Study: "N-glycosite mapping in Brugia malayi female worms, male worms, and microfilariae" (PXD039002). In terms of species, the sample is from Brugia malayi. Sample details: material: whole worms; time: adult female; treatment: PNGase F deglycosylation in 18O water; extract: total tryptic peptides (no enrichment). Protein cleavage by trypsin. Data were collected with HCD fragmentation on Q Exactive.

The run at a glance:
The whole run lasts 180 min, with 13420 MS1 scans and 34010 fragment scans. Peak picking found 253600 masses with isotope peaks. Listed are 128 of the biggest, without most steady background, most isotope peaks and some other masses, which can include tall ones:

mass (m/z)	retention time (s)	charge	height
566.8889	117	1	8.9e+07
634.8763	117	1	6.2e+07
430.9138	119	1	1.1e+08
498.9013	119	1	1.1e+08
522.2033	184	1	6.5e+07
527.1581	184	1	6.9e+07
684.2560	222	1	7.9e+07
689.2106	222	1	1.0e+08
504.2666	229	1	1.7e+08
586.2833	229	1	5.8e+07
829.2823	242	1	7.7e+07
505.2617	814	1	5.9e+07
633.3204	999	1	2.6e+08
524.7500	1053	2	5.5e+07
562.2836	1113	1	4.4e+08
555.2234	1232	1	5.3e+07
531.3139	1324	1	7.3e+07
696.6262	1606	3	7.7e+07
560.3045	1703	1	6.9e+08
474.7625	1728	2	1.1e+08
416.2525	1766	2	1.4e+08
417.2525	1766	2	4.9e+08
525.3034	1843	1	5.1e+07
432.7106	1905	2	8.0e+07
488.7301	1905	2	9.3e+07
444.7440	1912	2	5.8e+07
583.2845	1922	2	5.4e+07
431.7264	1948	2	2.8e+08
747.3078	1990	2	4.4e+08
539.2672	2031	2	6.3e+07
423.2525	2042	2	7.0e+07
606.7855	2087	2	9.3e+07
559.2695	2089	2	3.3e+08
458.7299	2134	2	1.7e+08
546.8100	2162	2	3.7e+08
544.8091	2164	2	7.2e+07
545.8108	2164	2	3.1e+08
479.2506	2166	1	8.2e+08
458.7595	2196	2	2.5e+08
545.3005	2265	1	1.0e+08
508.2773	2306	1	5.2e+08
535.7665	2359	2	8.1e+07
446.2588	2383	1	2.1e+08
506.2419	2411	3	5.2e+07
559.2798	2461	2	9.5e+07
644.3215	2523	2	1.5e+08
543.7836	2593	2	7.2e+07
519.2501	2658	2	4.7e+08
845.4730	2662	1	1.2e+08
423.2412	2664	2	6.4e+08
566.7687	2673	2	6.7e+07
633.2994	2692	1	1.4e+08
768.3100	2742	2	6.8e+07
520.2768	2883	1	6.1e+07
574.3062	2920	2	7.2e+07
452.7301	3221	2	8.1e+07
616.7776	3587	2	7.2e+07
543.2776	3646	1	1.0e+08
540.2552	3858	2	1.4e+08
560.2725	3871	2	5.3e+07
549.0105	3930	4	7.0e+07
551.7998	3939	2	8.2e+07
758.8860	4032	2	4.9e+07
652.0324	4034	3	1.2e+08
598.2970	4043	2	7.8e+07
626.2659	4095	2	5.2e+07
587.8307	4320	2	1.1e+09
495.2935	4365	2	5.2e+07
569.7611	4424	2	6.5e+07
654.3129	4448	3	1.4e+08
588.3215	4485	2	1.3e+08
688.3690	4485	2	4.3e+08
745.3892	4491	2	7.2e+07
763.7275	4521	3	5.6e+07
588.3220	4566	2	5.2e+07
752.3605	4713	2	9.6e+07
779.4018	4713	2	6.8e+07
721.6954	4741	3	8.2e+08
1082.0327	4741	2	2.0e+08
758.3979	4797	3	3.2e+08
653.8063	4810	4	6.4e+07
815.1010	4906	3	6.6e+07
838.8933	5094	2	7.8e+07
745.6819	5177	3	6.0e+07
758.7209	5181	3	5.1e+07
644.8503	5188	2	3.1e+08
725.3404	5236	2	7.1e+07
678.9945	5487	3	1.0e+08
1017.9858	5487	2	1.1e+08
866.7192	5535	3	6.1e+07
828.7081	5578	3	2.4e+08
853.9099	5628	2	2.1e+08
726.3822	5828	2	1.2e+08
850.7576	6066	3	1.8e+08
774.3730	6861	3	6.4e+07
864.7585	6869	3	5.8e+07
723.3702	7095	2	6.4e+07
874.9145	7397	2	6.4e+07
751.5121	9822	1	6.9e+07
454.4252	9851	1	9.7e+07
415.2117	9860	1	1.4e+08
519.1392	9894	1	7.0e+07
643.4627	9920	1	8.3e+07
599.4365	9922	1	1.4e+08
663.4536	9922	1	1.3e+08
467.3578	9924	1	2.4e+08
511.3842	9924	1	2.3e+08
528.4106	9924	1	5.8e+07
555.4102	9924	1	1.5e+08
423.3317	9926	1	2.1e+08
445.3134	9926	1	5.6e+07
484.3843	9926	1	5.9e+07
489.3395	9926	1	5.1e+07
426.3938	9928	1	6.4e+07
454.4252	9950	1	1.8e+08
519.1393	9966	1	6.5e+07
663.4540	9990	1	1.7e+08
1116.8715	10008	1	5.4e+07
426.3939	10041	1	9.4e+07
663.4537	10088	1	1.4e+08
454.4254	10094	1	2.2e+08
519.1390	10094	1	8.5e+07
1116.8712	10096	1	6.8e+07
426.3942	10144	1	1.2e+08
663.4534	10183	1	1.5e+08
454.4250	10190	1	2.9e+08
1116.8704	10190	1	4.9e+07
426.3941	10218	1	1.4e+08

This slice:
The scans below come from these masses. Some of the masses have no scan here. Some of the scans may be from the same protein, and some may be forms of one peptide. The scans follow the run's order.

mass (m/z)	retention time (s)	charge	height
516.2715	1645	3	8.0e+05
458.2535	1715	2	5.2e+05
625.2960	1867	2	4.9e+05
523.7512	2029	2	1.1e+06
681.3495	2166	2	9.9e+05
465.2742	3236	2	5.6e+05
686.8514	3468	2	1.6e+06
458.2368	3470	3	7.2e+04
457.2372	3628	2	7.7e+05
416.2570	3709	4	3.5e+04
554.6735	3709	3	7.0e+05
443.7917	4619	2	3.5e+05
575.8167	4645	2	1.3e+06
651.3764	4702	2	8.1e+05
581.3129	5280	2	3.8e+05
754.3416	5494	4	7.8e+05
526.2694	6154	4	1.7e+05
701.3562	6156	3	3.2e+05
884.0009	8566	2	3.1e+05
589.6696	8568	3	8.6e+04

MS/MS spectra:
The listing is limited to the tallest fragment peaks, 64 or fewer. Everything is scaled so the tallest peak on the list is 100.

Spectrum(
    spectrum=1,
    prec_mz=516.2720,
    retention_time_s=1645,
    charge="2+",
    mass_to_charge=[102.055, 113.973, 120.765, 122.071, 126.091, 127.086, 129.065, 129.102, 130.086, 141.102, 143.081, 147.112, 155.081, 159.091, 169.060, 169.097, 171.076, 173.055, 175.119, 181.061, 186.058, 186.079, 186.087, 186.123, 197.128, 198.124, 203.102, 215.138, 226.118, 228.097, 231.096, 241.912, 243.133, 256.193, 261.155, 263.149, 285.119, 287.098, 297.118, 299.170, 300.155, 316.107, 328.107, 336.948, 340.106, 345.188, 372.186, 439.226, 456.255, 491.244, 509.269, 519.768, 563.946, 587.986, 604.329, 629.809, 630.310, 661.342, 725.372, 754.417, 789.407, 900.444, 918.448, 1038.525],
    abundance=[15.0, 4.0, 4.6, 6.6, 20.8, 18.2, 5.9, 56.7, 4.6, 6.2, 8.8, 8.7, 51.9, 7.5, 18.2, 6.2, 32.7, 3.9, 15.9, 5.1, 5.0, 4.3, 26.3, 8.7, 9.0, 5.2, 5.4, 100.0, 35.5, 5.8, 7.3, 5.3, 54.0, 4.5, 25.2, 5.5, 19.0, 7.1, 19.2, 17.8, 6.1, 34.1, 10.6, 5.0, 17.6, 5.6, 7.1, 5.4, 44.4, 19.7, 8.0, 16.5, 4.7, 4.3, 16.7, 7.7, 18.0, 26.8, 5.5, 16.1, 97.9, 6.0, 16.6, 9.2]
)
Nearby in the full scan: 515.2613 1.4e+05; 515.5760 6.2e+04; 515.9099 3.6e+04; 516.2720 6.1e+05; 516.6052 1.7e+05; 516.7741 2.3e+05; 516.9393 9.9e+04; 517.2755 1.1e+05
Ion assignments: y(1) (147.112), y(2) (261.155), y(4) (491.244), y(5) (604.329), y(7) (789.407), y(8) (918.448), b(2) (243.133), b(3) (300.155), y(1)-H2O (129.102), y(1)-NH3 (130.086), y(3)-H2O (372.186), y(8)-H2O (900.444), a(2) (215.138), internal GQL (299.170), immonium E (102.055)
Leading candidate: LEGQLTENK
Reliability: 0.95

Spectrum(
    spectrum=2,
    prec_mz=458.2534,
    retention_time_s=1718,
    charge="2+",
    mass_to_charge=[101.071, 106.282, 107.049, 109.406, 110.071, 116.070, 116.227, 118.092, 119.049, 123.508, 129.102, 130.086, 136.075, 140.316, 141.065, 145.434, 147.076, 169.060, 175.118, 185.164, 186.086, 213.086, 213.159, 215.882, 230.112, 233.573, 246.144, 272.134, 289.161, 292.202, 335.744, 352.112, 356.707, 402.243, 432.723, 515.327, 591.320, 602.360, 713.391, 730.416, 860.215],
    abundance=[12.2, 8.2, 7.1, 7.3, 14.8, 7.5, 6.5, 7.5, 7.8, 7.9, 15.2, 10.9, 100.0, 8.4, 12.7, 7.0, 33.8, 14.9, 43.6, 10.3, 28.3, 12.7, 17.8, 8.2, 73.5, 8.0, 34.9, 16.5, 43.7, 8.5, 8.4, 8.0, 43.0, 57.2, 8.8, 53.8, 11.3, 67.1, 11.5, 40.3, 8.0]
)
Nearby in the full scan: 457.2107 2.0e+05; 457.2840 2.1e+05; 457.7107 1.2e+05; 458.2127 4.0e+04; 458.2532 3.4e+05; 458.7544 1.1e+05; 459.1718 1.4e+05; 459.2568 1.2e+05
Ion assignments: y(1) (175.118), y(2) (289.161), y(3) (402.243), y(4) (515.327), y(5) (602.360), y(6) (730.416), b(2) (186.086), y(2)-NH3 (272.134), y(6)-NH3 (713.391), y(6)-H2O++ (356.707), b(2)-NH3 (169.060), immonium Q (101.071)
Leading candidate: ANQSLINR
Reliability: 0.99

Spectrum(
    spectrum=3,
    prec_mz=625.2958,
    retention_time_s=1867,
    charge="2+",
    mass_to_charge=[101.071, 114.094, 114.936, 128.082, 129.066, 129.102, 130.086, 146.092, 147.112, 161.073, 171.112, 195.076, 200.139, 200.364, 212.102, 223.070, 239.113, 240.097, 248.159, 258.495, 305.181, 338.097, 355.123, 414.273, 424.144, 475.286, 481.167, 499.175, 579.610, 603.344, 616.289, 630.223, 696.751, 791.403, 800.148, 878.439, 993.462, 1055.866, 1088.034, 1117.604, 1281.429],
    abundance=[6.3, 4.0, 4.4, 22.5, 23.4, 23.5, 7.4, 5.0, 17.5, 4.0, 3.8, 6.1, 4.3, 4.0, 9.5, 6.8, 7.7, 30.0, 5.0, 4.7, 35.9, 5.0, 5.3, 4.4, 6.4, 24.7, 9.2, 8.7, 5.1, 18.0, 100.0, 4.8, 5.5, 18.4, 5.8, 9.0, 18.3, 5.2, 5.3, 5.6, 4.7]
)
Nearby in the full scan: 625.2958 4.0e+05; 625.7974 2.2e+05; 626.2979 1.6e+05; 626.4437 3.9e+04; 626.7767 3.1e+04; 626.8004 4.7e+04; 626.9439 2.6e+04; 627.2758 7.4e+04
Ion assignments: y(1) (147.112), y(2) (248.159), y(3) (305.181), y(5) (475.286), y(6) (603.344), y(8) (791.403), y(9) (878.439), y(10) (993.462), y(1)-H2O (129.102), y(1)-NH3 (130.086), b(2)-H2O (239.113), b(2)-NH3 (240.097), b(3)-NH3 (355.123), b(5)-NH3 (499.175), a(1) (101.071), parent-H2O++ (616.289), internal GL (171.112)
Leading candidate: QQDSGMQGLGTK
Reliability: 0.99

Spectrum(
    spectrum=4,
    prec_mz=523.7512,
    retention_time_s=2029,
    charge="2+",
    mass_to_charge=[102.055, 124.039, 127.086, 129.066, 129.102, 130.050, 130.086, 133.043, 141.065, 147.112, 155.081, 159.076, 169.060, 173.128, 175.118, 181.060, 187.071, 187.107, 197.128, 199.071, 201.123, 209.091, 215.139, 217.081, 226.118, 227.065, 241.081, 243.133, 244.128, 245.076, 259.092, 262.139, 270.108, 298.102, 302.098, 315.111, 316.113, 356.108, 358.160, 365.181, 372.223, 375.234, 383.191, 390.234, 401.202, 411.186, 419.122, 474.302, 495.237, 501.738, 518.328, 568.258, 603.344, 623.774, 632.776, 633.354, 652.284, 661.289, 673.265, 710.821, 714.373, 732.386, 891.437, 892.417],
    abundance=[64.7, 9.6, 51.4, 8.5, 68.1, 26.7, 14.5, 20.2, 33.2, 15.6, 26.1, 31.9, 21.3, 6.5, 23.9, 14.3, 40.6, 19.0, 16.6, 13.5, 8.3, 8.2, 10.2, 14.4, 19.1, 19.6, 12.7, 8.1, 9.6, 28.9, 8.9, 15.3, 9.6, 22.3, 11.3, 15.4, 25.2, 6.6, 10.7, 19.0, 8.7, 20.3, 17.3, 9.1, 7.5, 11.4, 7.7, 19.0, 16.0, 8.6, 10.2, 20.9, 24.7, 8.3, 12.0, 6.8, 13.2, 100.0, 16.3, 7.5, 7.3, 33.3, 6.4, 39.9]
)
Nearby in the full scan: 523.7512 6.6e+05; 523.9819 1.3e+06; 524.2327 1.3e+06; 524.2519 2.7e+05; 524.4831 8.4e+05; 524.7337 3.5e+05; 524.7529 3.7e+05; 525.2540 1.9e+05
Ion assignments: y(1) (175.118), y(3) (375.234), y(4) (474.302), y(5) (603.344), y(6) (732.386), y(7) (892.417), y(8)++ (495.237), b(2) (155.081), b(3) (315.111), y(6)-H2O (714.373), a(2) (127.086), internal EEV (358.160), internal C[Carbamidomethyl]EE (419.122), immonium E (102.055), immonium C(cam) (133.043)
Leading candidate: GPC[Carbamidomethyl]EEVTVR
Reliability: 0.99
Probable second peptide in the scan: EGEIEDVGEDEEEDKKDK/4 at m/z 523.98, with y(1) (147.112), b(2) (187.071), y(2) (262.139), b(3) (316.113), y(3) (390.234), y(4) (518.328), y(5) (633.354), b(6) (673.265), y(7) (891.437)

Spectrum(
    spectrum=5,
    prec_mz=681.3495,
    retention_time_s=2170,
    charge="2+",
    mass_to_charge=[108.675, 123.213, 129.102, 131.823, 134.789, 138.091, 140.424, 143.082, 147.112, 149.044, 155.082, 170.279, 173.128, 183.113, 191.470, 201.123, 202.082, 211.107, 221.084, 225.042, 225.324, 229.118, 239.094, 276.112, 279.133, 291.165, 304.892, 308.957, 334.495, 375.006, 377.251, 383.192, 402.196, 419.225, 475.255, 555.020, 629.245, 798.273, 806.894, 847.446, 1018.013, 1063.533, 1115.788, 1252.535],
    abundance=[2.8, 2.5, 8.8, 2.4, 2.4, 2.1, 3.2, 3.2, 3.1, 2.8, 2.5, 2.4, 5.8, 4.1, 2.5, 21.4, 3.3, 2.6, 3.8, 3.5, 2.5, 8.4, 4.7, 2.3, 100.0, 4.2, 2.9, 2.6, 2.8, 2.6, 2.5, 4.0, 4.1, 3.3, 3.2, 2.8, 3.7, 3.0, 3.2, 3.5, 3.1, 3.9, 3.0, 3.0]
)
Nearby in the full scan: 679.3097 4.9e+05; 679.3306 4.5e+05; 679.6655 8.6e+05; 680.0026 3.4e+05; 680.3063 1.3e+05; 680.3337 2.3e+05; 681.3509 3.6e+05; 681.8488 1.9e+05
Ion assignments: y(1) (147.112), y(3) (291.165), y(4) (419.225), y(8) (847.446), b(2) (229.118), y(1)-H2O (129.102), y(4)-NH3 (402.196), b(2)-H2O (211.107), b(4)-H2O (383.192), a(2) (201.123)
Leading candidate: EVATNSELVQSGK
Reliability: 0.90

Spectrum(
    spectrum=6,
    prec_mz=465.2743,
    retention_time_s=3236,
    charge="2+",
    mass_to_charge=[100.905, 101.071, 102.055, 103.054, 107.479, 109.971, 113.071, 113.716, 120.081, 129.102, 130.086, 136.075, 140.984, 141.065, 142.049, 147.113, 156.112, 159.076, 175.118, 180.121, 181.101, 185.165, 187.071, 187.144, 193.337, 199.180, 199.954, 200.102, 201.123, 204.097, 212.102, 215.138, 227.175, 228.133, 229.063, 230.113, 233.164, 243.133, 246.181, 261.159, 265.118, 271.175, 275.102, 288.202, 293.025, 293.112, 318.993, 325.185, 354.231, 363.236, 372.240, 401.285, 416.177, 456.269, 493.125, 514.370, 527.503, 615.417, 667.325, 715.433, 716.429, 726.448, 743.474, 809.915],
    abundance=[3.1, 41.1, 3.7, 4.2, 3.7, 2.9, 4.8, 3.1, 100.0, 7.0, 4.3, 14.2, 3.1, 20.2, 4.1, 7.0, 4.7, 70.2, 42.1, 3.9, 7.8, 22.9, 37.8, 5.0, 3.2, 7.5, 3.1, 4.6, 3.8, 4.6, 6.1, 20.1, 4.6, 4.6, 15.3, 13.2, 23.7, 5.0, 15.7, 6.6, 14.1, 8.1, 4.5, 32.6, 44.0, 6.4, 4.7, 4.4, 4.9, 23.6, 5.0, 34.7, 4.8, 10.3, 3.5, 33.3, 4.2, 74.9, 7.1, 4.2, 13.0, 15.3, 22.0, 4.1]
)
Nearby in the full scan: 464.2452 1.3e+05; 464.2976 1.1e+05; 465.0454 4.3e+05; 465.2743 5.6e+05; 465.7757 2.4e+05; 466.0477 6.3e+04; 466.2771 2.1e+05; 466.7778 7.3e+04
Ion assignments: y(1) (175.118), y(2) (288.202), y(3) (401.285), y(4) (514.370), y(5) (615.417), y(6) (743.474), y(6)++ (372.240), b(2) (187.071), b(4) (416.177), y(2)-NH3 (271.175), y(6)-NH3 (726.448), y(6)-H2O++ (363.236), a(2) (159.076), parent-H2O++ (456.269), internal TL-CO (187.144), internal LI-CO (199.180), internal AQ (200.102), internal QT-H2O (212.102), internal TL (215.138), internal LI (227.175), internal QT (230.113), immonium Q (101.071)
Leading candidate: DAQTLIIR
Reliability: 0.99

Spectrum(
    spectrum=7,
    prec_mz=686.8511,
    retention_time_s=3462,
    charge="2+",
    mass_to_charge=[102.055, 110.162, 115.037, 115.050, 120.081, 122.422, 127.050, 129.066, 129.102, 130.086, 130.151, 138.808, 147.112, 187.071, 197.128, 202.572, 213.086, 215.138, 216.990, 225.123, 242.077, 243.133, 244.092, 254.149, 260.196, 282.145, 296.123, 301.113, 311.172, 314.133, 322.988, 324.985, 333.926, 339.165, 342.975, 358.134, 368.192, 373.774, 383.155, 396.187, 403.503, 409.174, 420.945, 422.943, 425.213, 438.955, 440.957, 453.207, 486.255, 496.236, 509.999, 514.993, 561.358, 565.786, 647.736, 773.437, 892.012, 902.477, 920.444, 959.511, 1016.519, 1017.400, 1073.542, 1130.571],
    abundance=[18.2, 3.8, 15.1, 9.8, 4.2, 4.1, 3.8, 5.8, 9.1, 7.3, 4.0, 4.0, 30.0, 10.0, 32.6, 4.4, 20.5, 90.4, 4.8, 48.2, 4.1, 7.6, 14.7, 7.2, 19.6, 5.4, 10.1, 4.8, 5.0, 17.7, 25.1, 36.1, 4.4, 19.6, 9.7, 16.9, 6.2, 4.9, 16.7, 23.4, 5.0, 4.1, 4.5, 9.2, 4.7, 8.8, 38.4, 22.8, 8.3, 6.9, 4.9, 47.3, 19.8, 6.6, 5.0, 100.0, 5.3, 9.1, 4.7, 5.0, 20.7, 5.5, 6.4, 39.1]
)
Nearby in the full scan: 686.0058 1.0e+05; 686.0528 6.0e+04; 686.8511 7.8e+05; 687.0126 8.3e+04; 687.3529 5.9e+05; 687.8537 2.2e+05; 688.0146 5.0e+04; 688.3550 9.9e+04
Ion assignments: y(1) (147.112), y(2) (260.196), y(5) (561.358), y(7) (773.437), y(8) (902.477), y(10) (1016.519), y(11) (1073.542), y(12) (1130.571), y(12)++ (565.786), b(2) (243.133), y(1)-H2O (129.102), y(1)-NH3 (130.086), b(2)-H2O (225.123), b(3)-H2O (282.145), b(4)-H2O (339.165), b(5)-H2O (396.187), b(6)-H2O (453.207), a(1) (102.055), a(2) (215.138), internal GG (115.050), internal GE (187.071), internal PD (213.086), internal GGE (244.092), internal PDT-H2O (296.123), internal GGGE (301.113), internal PDT (314.133)
Leading candidate: ELGGGGEPDTSLIK
Reliability: 0.99

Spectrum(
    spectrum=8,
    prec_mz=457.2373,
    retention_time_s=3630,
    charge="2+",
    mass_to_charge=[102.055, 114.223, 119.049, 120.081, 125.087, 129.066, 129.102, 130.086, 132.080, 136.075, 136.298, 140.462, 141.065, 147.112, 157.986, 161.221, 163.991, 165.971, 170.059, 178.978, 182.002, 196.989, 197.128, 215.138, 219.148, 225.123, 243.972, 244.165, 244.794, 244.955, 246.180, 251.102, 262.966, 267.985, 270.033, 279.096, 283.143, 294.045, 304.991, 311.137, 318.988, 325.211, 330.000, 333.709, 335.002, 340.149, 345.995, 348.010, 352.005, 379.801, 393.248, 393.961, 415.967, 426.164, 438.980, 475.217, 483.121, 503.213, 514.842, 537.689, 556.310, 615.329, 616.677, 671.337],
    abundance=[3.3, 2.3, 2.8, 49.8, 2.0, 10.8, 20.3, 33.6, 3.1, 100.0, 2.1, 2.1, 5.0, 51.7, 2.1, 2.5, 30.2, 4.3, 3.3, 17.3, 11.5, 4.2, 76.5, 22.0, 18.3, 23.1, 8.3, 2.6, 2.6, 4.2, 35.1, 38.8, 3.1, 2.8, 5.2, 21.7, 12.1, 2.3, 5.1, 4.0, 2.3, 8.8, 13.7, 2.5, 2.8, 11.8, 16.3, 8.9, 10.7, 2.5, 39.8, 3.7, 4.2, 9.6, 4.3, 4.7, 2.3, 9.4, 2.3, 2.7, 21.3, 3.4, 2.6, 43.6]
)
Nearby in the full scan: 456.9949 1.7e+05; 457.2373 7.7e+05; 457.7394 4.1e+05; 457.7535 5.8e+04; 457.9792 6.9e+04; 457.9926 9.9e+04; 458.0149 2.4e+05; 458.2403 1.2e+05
Ion assignments: y(1) (147.112), y(2) (246.180), y(3) (393.248), y(4) (556.310), y(5) (671.337), y(1)-H2O (129.102), y(1)-NH3 (130.086), b(2)-H2O (225.123), b(3)-H2O (340.149), b(4)-H2O (503.213), a(1) (102.055), a(2) (215.138), internal DY-CO (251.102), internal DY (279.096), internal YF-CO (283.143), internal YF (311.137), internal DYF (426.164), immonium F (120.081), immonium Y (136.075)
Leading candidate: ELDYFVK
Reliability: 0.98

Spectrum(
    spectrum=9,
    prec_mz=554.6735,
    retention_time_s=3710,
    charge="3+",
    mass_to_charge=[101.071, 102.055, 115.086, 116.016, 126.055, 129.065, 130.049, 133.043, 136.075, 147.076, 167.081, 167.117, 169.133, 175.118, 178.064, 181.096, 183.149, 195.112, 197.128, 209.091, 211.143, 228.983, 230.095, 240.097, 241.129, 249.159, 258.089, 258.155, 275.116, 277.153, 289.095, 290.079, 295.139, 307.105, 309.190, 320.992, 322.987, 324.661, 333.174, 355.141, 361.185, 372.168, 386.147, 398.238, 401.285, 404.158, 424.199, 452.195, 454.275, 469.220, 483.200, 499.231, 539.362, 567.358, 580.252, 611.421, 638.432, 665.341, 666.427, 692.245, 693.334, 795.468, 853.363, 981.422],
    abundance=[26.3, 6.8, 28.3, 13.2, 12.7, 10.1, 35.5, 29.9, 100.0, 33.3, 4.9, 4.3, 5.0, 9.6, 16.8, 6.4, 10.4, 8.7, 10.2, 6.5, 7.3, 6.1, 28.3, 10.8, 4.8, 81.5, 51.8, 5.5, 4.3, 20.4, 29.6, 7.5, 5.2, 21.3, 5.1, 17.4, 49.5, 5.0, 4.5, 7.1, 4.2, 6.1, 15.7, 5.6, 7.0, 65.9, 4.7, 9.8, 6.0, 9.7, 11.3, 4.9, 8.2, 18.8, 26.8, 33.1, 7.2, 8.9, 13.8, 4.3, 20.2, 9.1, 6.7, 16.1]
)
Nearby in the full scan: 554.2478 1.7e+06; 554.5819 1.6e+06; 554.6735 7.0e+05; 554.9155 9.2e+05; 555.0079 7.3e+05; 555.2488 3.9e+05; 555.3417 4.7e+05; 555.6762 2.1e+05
Ion assignments: y(1) (175.118), y(3) (401.285), y(5) (611.421), b(2) (258.155), b(4) (454.275), b(5) (567.358), b(6) (666.427), b(7) (795.468), b(7)++ (398.238), b(2)-NH3 (241.129), a(5) (539.362), a(6) (638.432), immonium Q (101.071), immonium E (102.055)
Leading candidate: TRPVIVEQQPIIIR
Reliability: 0.90

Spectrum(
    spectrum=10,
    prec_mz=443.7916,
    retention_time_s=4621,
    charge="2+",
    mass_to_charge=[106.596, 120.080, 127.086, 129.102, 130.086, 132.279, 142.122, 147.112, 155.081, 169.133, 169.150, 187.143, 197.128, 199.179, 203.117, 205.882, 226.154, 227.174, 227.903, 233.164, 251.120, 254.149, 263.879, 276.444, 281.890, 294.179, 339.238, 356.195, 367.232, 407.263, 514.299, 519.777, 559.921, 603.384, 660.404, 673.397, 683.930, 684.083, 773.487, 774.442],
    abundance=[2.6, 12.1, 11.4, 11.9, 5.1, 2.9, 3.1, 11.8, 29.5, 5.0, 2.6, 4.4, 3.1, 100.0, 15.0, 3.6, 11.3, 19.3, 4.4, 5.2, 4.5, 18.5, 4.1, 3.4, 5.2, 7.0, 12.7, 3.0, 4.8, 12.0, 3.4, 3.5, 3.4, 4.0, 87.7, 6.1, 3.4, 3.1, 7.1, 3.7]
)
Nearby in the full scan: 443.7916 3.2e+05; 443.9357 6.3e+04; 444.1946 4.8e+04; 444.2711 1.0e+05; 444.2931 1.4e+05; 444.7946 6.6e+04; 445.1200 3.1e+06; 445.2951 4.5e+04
Ion assignments: y(1) (147.112), y(2) (294.179), y(3) (407.263), y(5) (603.384), y(6) (660.404), y(7) (773.487), b(2) (227.174), y(1)-H2O (129.102), y(1)-NH3 (130.086), a(2) (199.179), internal GP-CO (127.086), internal GP (155.081), internal PV-CO (169.133), internal PV (197.128), internal GPV (254.149), internal IGPV (367.232), immonium F (120.080)
Leading candidate: LIGPVLFK
Reliability: 0.99

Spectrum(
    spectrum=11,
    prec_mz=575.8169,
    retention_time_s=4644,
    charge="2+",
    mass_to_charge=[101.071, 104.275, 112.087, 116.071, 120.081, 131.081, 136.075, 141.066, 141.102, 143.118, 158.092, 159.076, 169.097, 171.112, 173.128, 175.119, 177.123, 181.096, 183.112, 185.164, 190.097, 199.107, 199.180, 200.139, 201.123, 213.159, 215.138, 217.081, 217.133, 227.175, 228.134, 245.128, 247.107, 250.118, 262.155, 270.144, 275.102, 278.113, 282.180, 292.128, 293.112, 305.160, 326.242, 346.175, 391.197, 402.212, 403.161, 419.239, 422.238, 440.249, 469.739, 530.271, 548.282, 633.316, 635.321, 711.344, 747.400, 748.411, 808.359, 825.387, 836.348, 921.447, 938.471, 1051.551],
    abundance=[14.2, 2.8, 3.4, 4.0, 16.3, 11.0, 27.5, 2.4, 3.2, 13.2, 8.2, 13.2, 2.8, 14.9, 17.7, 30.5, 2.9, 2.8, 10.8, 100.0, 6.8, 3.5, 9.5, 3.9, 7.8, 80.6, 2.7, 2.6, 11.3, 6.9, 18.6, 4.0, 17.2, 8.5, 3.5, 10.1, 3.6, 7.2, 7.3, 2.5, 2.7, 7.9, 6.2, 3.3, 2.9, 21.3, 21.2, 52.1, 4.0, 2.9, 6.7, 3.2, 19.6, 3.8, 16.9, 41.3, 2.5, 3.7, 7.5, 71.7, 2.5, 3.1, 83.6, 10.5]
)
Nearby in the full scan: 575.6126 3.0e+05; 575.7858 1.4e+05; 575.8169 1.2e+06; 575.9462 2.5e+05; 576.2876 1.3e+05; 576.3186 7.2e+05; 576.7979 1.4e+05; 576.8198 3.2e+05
Ion assignments: y(1) (175.119), y(3) (419.239), y(4) (548.282), y(5) (711.344), y(6) (825.387), y(7) (938.471), y(7)++ (469.739), y(8) (1051.551), b(2) (213.159), b(3) (326.242), y(1)-NH3 (158.092), y(2)-NH3 (305.160), y(3)-NH3 (402.212), y(4)-H2O (530.271), y(6)-NH3 (808.359), y(7)-NH3 (921.447), a(2) (185.164), internal LL-CO (199.180), internal LN-CO (200.139), internal PF-CO (217.133), internal LL (227.175), internal LN (228.134), internal PF (245.128), internal NY-CO (250.118), internal YE-H2O (275.102), internal NY (278.113), internal YE (293.112), internal LNY (391.197), immonium R-NH3 (112.087), immonium F (120.081), immonium Y (136.075)
Leading candidate: VLLNYEPFR
Reliability: 0.99

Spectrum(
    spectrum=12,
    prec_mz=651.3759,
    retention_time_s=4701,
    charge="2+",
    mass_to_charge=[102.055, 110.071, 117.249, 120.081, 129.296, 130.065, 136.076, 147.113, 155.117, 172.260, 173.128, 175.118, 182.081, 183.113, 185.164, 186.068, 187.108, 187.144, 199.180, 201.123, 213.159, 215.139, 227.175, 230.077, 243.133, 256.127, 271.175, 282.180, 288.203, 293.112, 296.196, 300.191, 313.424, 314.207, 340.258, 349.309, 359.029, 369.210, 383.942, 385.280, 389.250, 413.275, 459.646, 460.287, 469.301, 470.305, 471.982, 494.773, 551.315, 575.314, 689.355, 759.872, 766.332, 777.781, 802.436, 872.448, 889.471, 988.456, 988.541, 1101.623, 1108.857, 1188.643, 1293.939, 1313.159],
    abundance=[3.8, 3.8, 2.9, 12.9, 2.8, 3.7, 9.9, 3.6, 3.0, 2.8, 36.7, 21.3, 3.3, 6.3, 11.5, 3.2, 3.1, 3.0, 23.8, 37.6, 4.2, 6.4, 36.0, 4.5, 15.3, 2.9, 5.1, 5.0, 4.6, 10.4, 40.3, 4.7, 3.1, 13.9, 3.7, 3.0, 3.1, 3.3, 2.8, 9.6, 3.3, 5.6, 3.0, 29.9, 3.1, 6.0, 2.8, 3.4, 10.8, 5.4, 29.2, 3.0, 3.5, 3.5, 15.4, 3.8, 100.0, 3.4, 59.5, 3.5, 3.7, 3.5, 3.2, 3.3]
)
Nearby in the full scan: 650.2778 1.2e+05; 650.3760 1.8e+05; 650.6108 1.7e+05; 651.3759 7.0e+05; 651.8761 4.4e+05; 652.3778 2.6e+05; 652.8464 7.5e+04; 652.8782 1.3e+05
Ion assignments: y(1) (175.118), y(2) (288.203), y(3) (389.250), y(4) (460.287), y(5) (575.314), y(6) (689.355), y(7) (802.436), y(8) (889.471), y(9) (988.541), y(9)++ (494.773), y(10) (1101.623), y(10)++ (551.315), b(2) (201.123), b(3) (314.207), b(4) (413.275), y(2)-NH3 (271.175), y(8)-NH3 (872.448), b(2)-H2O (183.113), b(3)-H2O (296.196), a(2) (173.128), a(4) (385.280), internal IV-CO (185.164), internal VS (187.108), internal TI-CO (187.144), internal IV (213.159), internal TI (215.139), internal ND (230.077), internal SIV-H2O (282.180), internal SIV (300.191)
Leading candidate: LSIVSLNDATIR
Reliability: 0.99

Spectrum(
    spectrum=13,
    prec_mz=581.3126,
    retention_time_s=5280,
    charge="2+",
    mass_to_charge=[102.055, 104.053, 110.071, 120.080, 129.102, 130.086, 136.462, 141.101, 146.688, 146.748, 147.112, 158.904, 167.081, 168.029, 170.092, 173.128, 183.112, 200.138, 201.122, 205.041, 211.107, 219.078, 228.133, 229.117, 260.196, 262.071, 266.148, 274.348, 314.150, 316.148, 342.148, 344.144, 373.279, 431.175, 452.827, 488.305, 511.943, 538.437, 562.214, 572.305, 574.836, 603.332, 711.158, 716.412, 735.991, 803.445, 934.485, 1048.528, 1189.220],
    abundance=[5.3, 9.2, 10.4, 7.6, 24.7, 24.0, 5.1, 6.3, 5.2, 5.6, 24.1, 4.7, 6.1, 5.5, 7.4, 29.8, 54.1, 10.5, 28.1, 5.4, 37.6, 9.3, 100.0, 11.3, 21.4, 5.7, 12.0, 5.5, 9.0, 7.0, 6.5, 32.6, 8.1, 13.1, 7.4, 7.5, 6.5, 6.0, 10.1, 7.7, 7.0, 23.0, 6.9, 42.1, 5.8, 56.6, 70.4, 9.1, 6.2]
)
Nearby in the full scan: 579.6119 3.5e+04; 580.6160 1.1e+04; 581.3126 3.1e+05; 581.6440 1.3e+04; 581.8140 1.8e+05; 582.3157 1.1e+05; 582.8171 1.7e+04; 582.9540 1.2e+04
Ion assignments: y(1) (147.112), y(2) (260.196), y(3) (373.279), y(4) (488.305), y(5) (603.332), y(6) (716.412), y(7) (803.445), y(8) (934.485), y(9) (1048.528), b(2) (228.133), y(1)-H2O (129.102), y(1)-NH3 (130.086), b(2)-NH3 (211.107), b(3)-NH3 (342.148), a(2) (200.138), parent-H2O++ (572.305), internal SL-CO (173.128), internal SL-H2O (183.112), internal SL (201.122), internal MS (219.078), internal LD (229.117), internal SLD (316.148), internal LDD (344.144), internal SLDD (431.175), immonium M (104.053)
Leading candidate: LNMSLDDIIK
Reliability: 0.99

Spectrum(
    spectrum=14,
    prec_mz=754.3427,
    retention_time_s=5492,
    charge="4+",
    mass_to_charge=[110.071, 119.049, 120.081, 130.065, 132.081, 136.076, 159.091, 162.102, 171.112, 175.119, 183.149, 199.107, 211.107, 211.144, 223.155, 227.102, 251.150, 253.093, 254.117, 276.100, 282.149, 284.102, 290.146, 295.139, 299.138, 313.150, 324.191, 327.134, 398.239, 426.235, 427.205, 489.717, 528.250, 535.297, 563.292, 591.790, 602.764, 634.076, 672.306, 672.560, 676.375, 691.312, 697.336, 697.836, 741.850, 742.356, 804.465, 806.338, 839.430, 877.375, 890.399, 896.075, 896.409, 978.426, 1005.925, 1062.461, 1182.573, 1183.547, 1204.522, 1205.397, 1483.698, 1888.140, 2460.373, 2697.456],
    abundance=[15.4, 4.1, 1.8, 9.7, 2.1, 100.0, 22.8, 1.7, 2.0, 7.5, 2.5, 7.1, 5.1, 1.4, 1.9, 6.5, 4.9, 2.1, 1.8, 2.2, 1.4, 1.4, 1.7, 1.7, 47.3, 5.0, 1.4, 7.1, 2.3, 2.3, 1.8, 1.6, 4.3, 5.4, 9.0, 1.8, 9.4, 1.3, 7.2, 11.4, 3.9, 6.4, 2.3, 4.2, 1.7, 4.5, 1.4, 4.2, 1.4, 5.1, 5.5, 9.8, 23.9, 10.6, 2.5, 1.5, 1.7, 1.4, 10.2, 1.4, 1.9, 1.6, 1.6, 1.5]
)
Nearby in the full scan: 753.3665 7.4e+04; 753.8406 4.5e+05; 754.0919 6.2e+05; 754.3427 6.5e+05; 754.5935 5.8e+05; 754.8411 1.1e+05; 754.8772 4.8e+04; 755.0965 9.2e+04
Ion assignments: y(1) (175.119), y(2) (290.146), y(3) (427.205), y(4) (528.250), y(5) (691.312), y(6) (806.338), y(7) (877.375), y(8) (978.426), y(8)++ (489.717), y(10) (1204.522), y(10)++ (602.764), y(16)++ (1005.925), y(17)++ (1062.461), y(22)+++ (896.075), y(22)++++ (672.306), b(2) (327.134), b(11)++ (697.336), b(14)-NH3++ (896.409), a(2) (299.138), internal PT-CO (171.112), internal PT (199.107), internal IH-CO (223.155), internal PE (227.102), internal IH (251.150), internal HD (253.093), internal PTN-H2O (295.139), internal PTN (313.150), internal PTNI (426.235), internal PTNIH (563.292), internal PTNIHI (676.375), immonium H (110.071), immonium Y (136.076), immonium W (159.091), y(22)++++ isotope (672.560), b(11)++ isotope (697.836)
Leading candidate: YYPTNIHIYLDDWNPETADYTHDR selected as M+2
Reliability: 0.95

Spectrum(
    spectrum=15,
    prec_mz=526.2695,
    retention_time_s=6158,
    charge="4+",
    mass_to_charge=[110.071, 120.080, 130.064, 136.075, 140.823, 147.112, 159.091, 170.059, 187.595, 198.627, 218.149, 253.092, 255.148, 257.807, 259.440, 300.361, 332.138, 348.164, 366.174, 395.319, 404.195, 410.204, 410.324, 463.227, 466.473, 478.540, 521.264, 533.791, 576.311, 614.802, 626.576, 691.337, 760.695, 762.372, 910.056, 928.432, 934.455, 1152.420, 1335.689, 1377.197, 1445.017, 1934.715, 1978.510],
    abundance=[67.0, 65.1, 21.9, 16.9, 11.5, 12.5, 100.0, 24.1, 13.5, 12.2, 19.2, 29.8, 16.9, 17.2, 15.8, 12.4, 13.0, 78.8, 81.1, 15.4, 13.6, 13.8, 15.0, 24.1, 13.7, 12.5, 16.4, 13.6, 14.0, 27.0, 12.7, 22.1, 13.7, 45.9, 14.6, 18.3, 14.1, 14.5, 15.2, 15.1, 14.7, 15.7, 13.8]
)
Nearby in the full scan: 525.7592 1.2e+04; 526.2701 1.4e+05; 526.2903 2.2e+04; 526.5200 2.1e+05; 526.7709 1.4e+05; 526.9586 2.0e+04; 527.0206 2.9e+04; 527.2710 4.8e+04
Ion assignments: y(1) (147.112), y(2) (218.149), y(8) (928.432), y(9)++ (521.264), b(2) (253.092), b(3) (366.174), b(4) (463.227), b(5) (576.311), b(6) (691.337), b(7) (762.372), b(3)-H2O (348.164), immonium H (110.071), immonium W (159.091)
Leading candidate: HDIPLDAIWLDIEHTDAK
Reliability: 0.99

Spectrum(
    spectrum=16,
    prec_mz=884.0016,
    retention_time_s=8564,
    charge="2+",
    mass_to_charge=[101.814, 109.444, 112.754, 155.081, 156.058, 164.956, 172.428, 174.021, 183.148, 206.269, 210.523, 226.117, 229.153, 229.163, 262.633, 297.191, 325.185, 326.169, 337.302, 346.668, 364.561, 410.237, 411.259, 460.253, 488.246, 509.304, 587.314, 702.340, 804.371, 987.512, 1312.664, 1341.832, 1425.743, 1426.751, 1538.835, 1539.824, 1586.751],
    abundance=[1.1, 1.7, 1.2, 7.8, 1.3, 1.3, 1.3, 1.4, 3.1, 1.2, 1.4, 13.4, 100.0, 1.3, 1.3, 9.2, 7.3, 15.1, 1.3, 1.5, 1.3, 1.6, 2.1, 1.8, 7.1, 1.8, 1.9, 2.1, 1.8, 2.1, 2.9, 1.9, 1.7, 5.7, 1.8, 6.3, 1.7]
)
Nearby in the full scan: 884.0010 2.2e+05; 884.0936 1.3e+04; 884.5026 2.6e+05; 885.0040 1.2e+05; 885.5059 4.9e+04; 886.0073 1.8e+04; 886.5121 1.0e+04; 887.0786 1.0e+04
Ion assignments: y(2) (229.153), b(5) (410.237), b(6) (509.304), b(10) (987.512), b(13) (1312.664), b(14) (1425.743), b(15) (1538.835), internal PG (155.081), internal APG (226.117), internal PGAV (325.185), internal PLD (326.169), internal PGAVY (488.246), internal PGAVYV (587.314)
Leading candidate: LAPGAVYVDTPLDIIPL
Reliability: 0.90

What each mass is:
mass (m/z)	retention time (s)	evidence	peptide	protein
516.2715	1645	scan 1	LEGQLTENK	bma-pfd-6
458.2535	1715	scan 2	ANQSLINR	Bm10770 (A0A0H5SAT5)
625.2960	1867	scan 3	QQDSGMQGLGTK	Bm10770 (A0A0H5SAT5)
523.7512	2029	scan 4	GPC[Carbamidomethyl]EEVTVR	Bm6990 (A0A1U7F3R9)
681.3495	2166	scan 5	EVATNSELVQSGK	KRT14 of Homo sapiens (or a close relative), a contaminant
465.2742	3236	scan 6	DAQTLIIR	bma-aagr-4
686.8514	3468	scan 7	ELGGGGEPDTSLIK	Bm6990 (A0A1U7F3R9)
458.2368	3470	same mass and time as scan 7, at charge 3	ELGGGGEPDTSLIK	Bm6990 (A0A1U7F3R9)
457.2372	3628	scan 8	ELDYFVK	bma-aagr-4
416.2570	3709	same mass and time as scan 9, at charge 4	TRPVIVEQQPIIIR	Bm10770 (A0A0H5SAT5)
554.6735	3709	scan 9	TRPVIVEQQPIIIR	Bm10770 (A0A0H5SAT5)
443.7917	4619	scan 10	LIGPVLFK	bma-pfd-6
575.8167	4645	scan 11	VLLNYEPFR	bma-aagr-4
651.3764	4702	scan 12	LSIVSLNDATIR	bma-aagr-4
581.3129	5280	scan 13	LNMSLDDIIK	Bm10770 (A0A0H5SAT5)
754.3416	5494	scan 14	YYPTNIHIYLDDWNPETADYTHDR selected as M+2	bma-aagr-4
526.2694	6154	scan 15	HDIPLDAIWLDIEHTDAK	bma-aagr-4
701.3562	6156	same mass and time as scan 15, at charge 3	HDIPLDAIWLDIEHTDAK	bma-aagr-4
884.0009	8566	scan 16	LAPGAVYVDTPLDIIPL	bma-aagr-4
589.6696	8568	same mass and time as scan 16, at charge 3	LAPGAVYVDTPLDIIPL	bma-aagr-4

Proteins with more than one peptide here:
- Scans 1 and 10: 2 peptides of Probable prefoldin subunit 6 (bma-pfd-6, A0A0H5SK16). These scans cover residues 33-41 and 59-66 of its 122 residues.
- Scans 2, 3, 9 and 13: 4 peptides of Bm10770 (Bm10770, A0A0H5SAT5). These scans cover residues 10-19, 28-39, 90-97 and 221-234 of its 339 residues.
- Scans 4 and 7: 2 peptides of Bm6990 (Bm6990, A0A1U7F3R9). These scans cover residues 2063-2076 and 2140-2148 of its 2187 residues.
- Scans 6, 8, 11, 12, 14, 15 and 16: 7 peptides of BMA-AAGR-4 (bma-aagr-4, A0A0H5S6I5). These scans cover residues 114-125, 176-184, 417-434, 483-489, 785-801 and 903-934 of its 968 residues.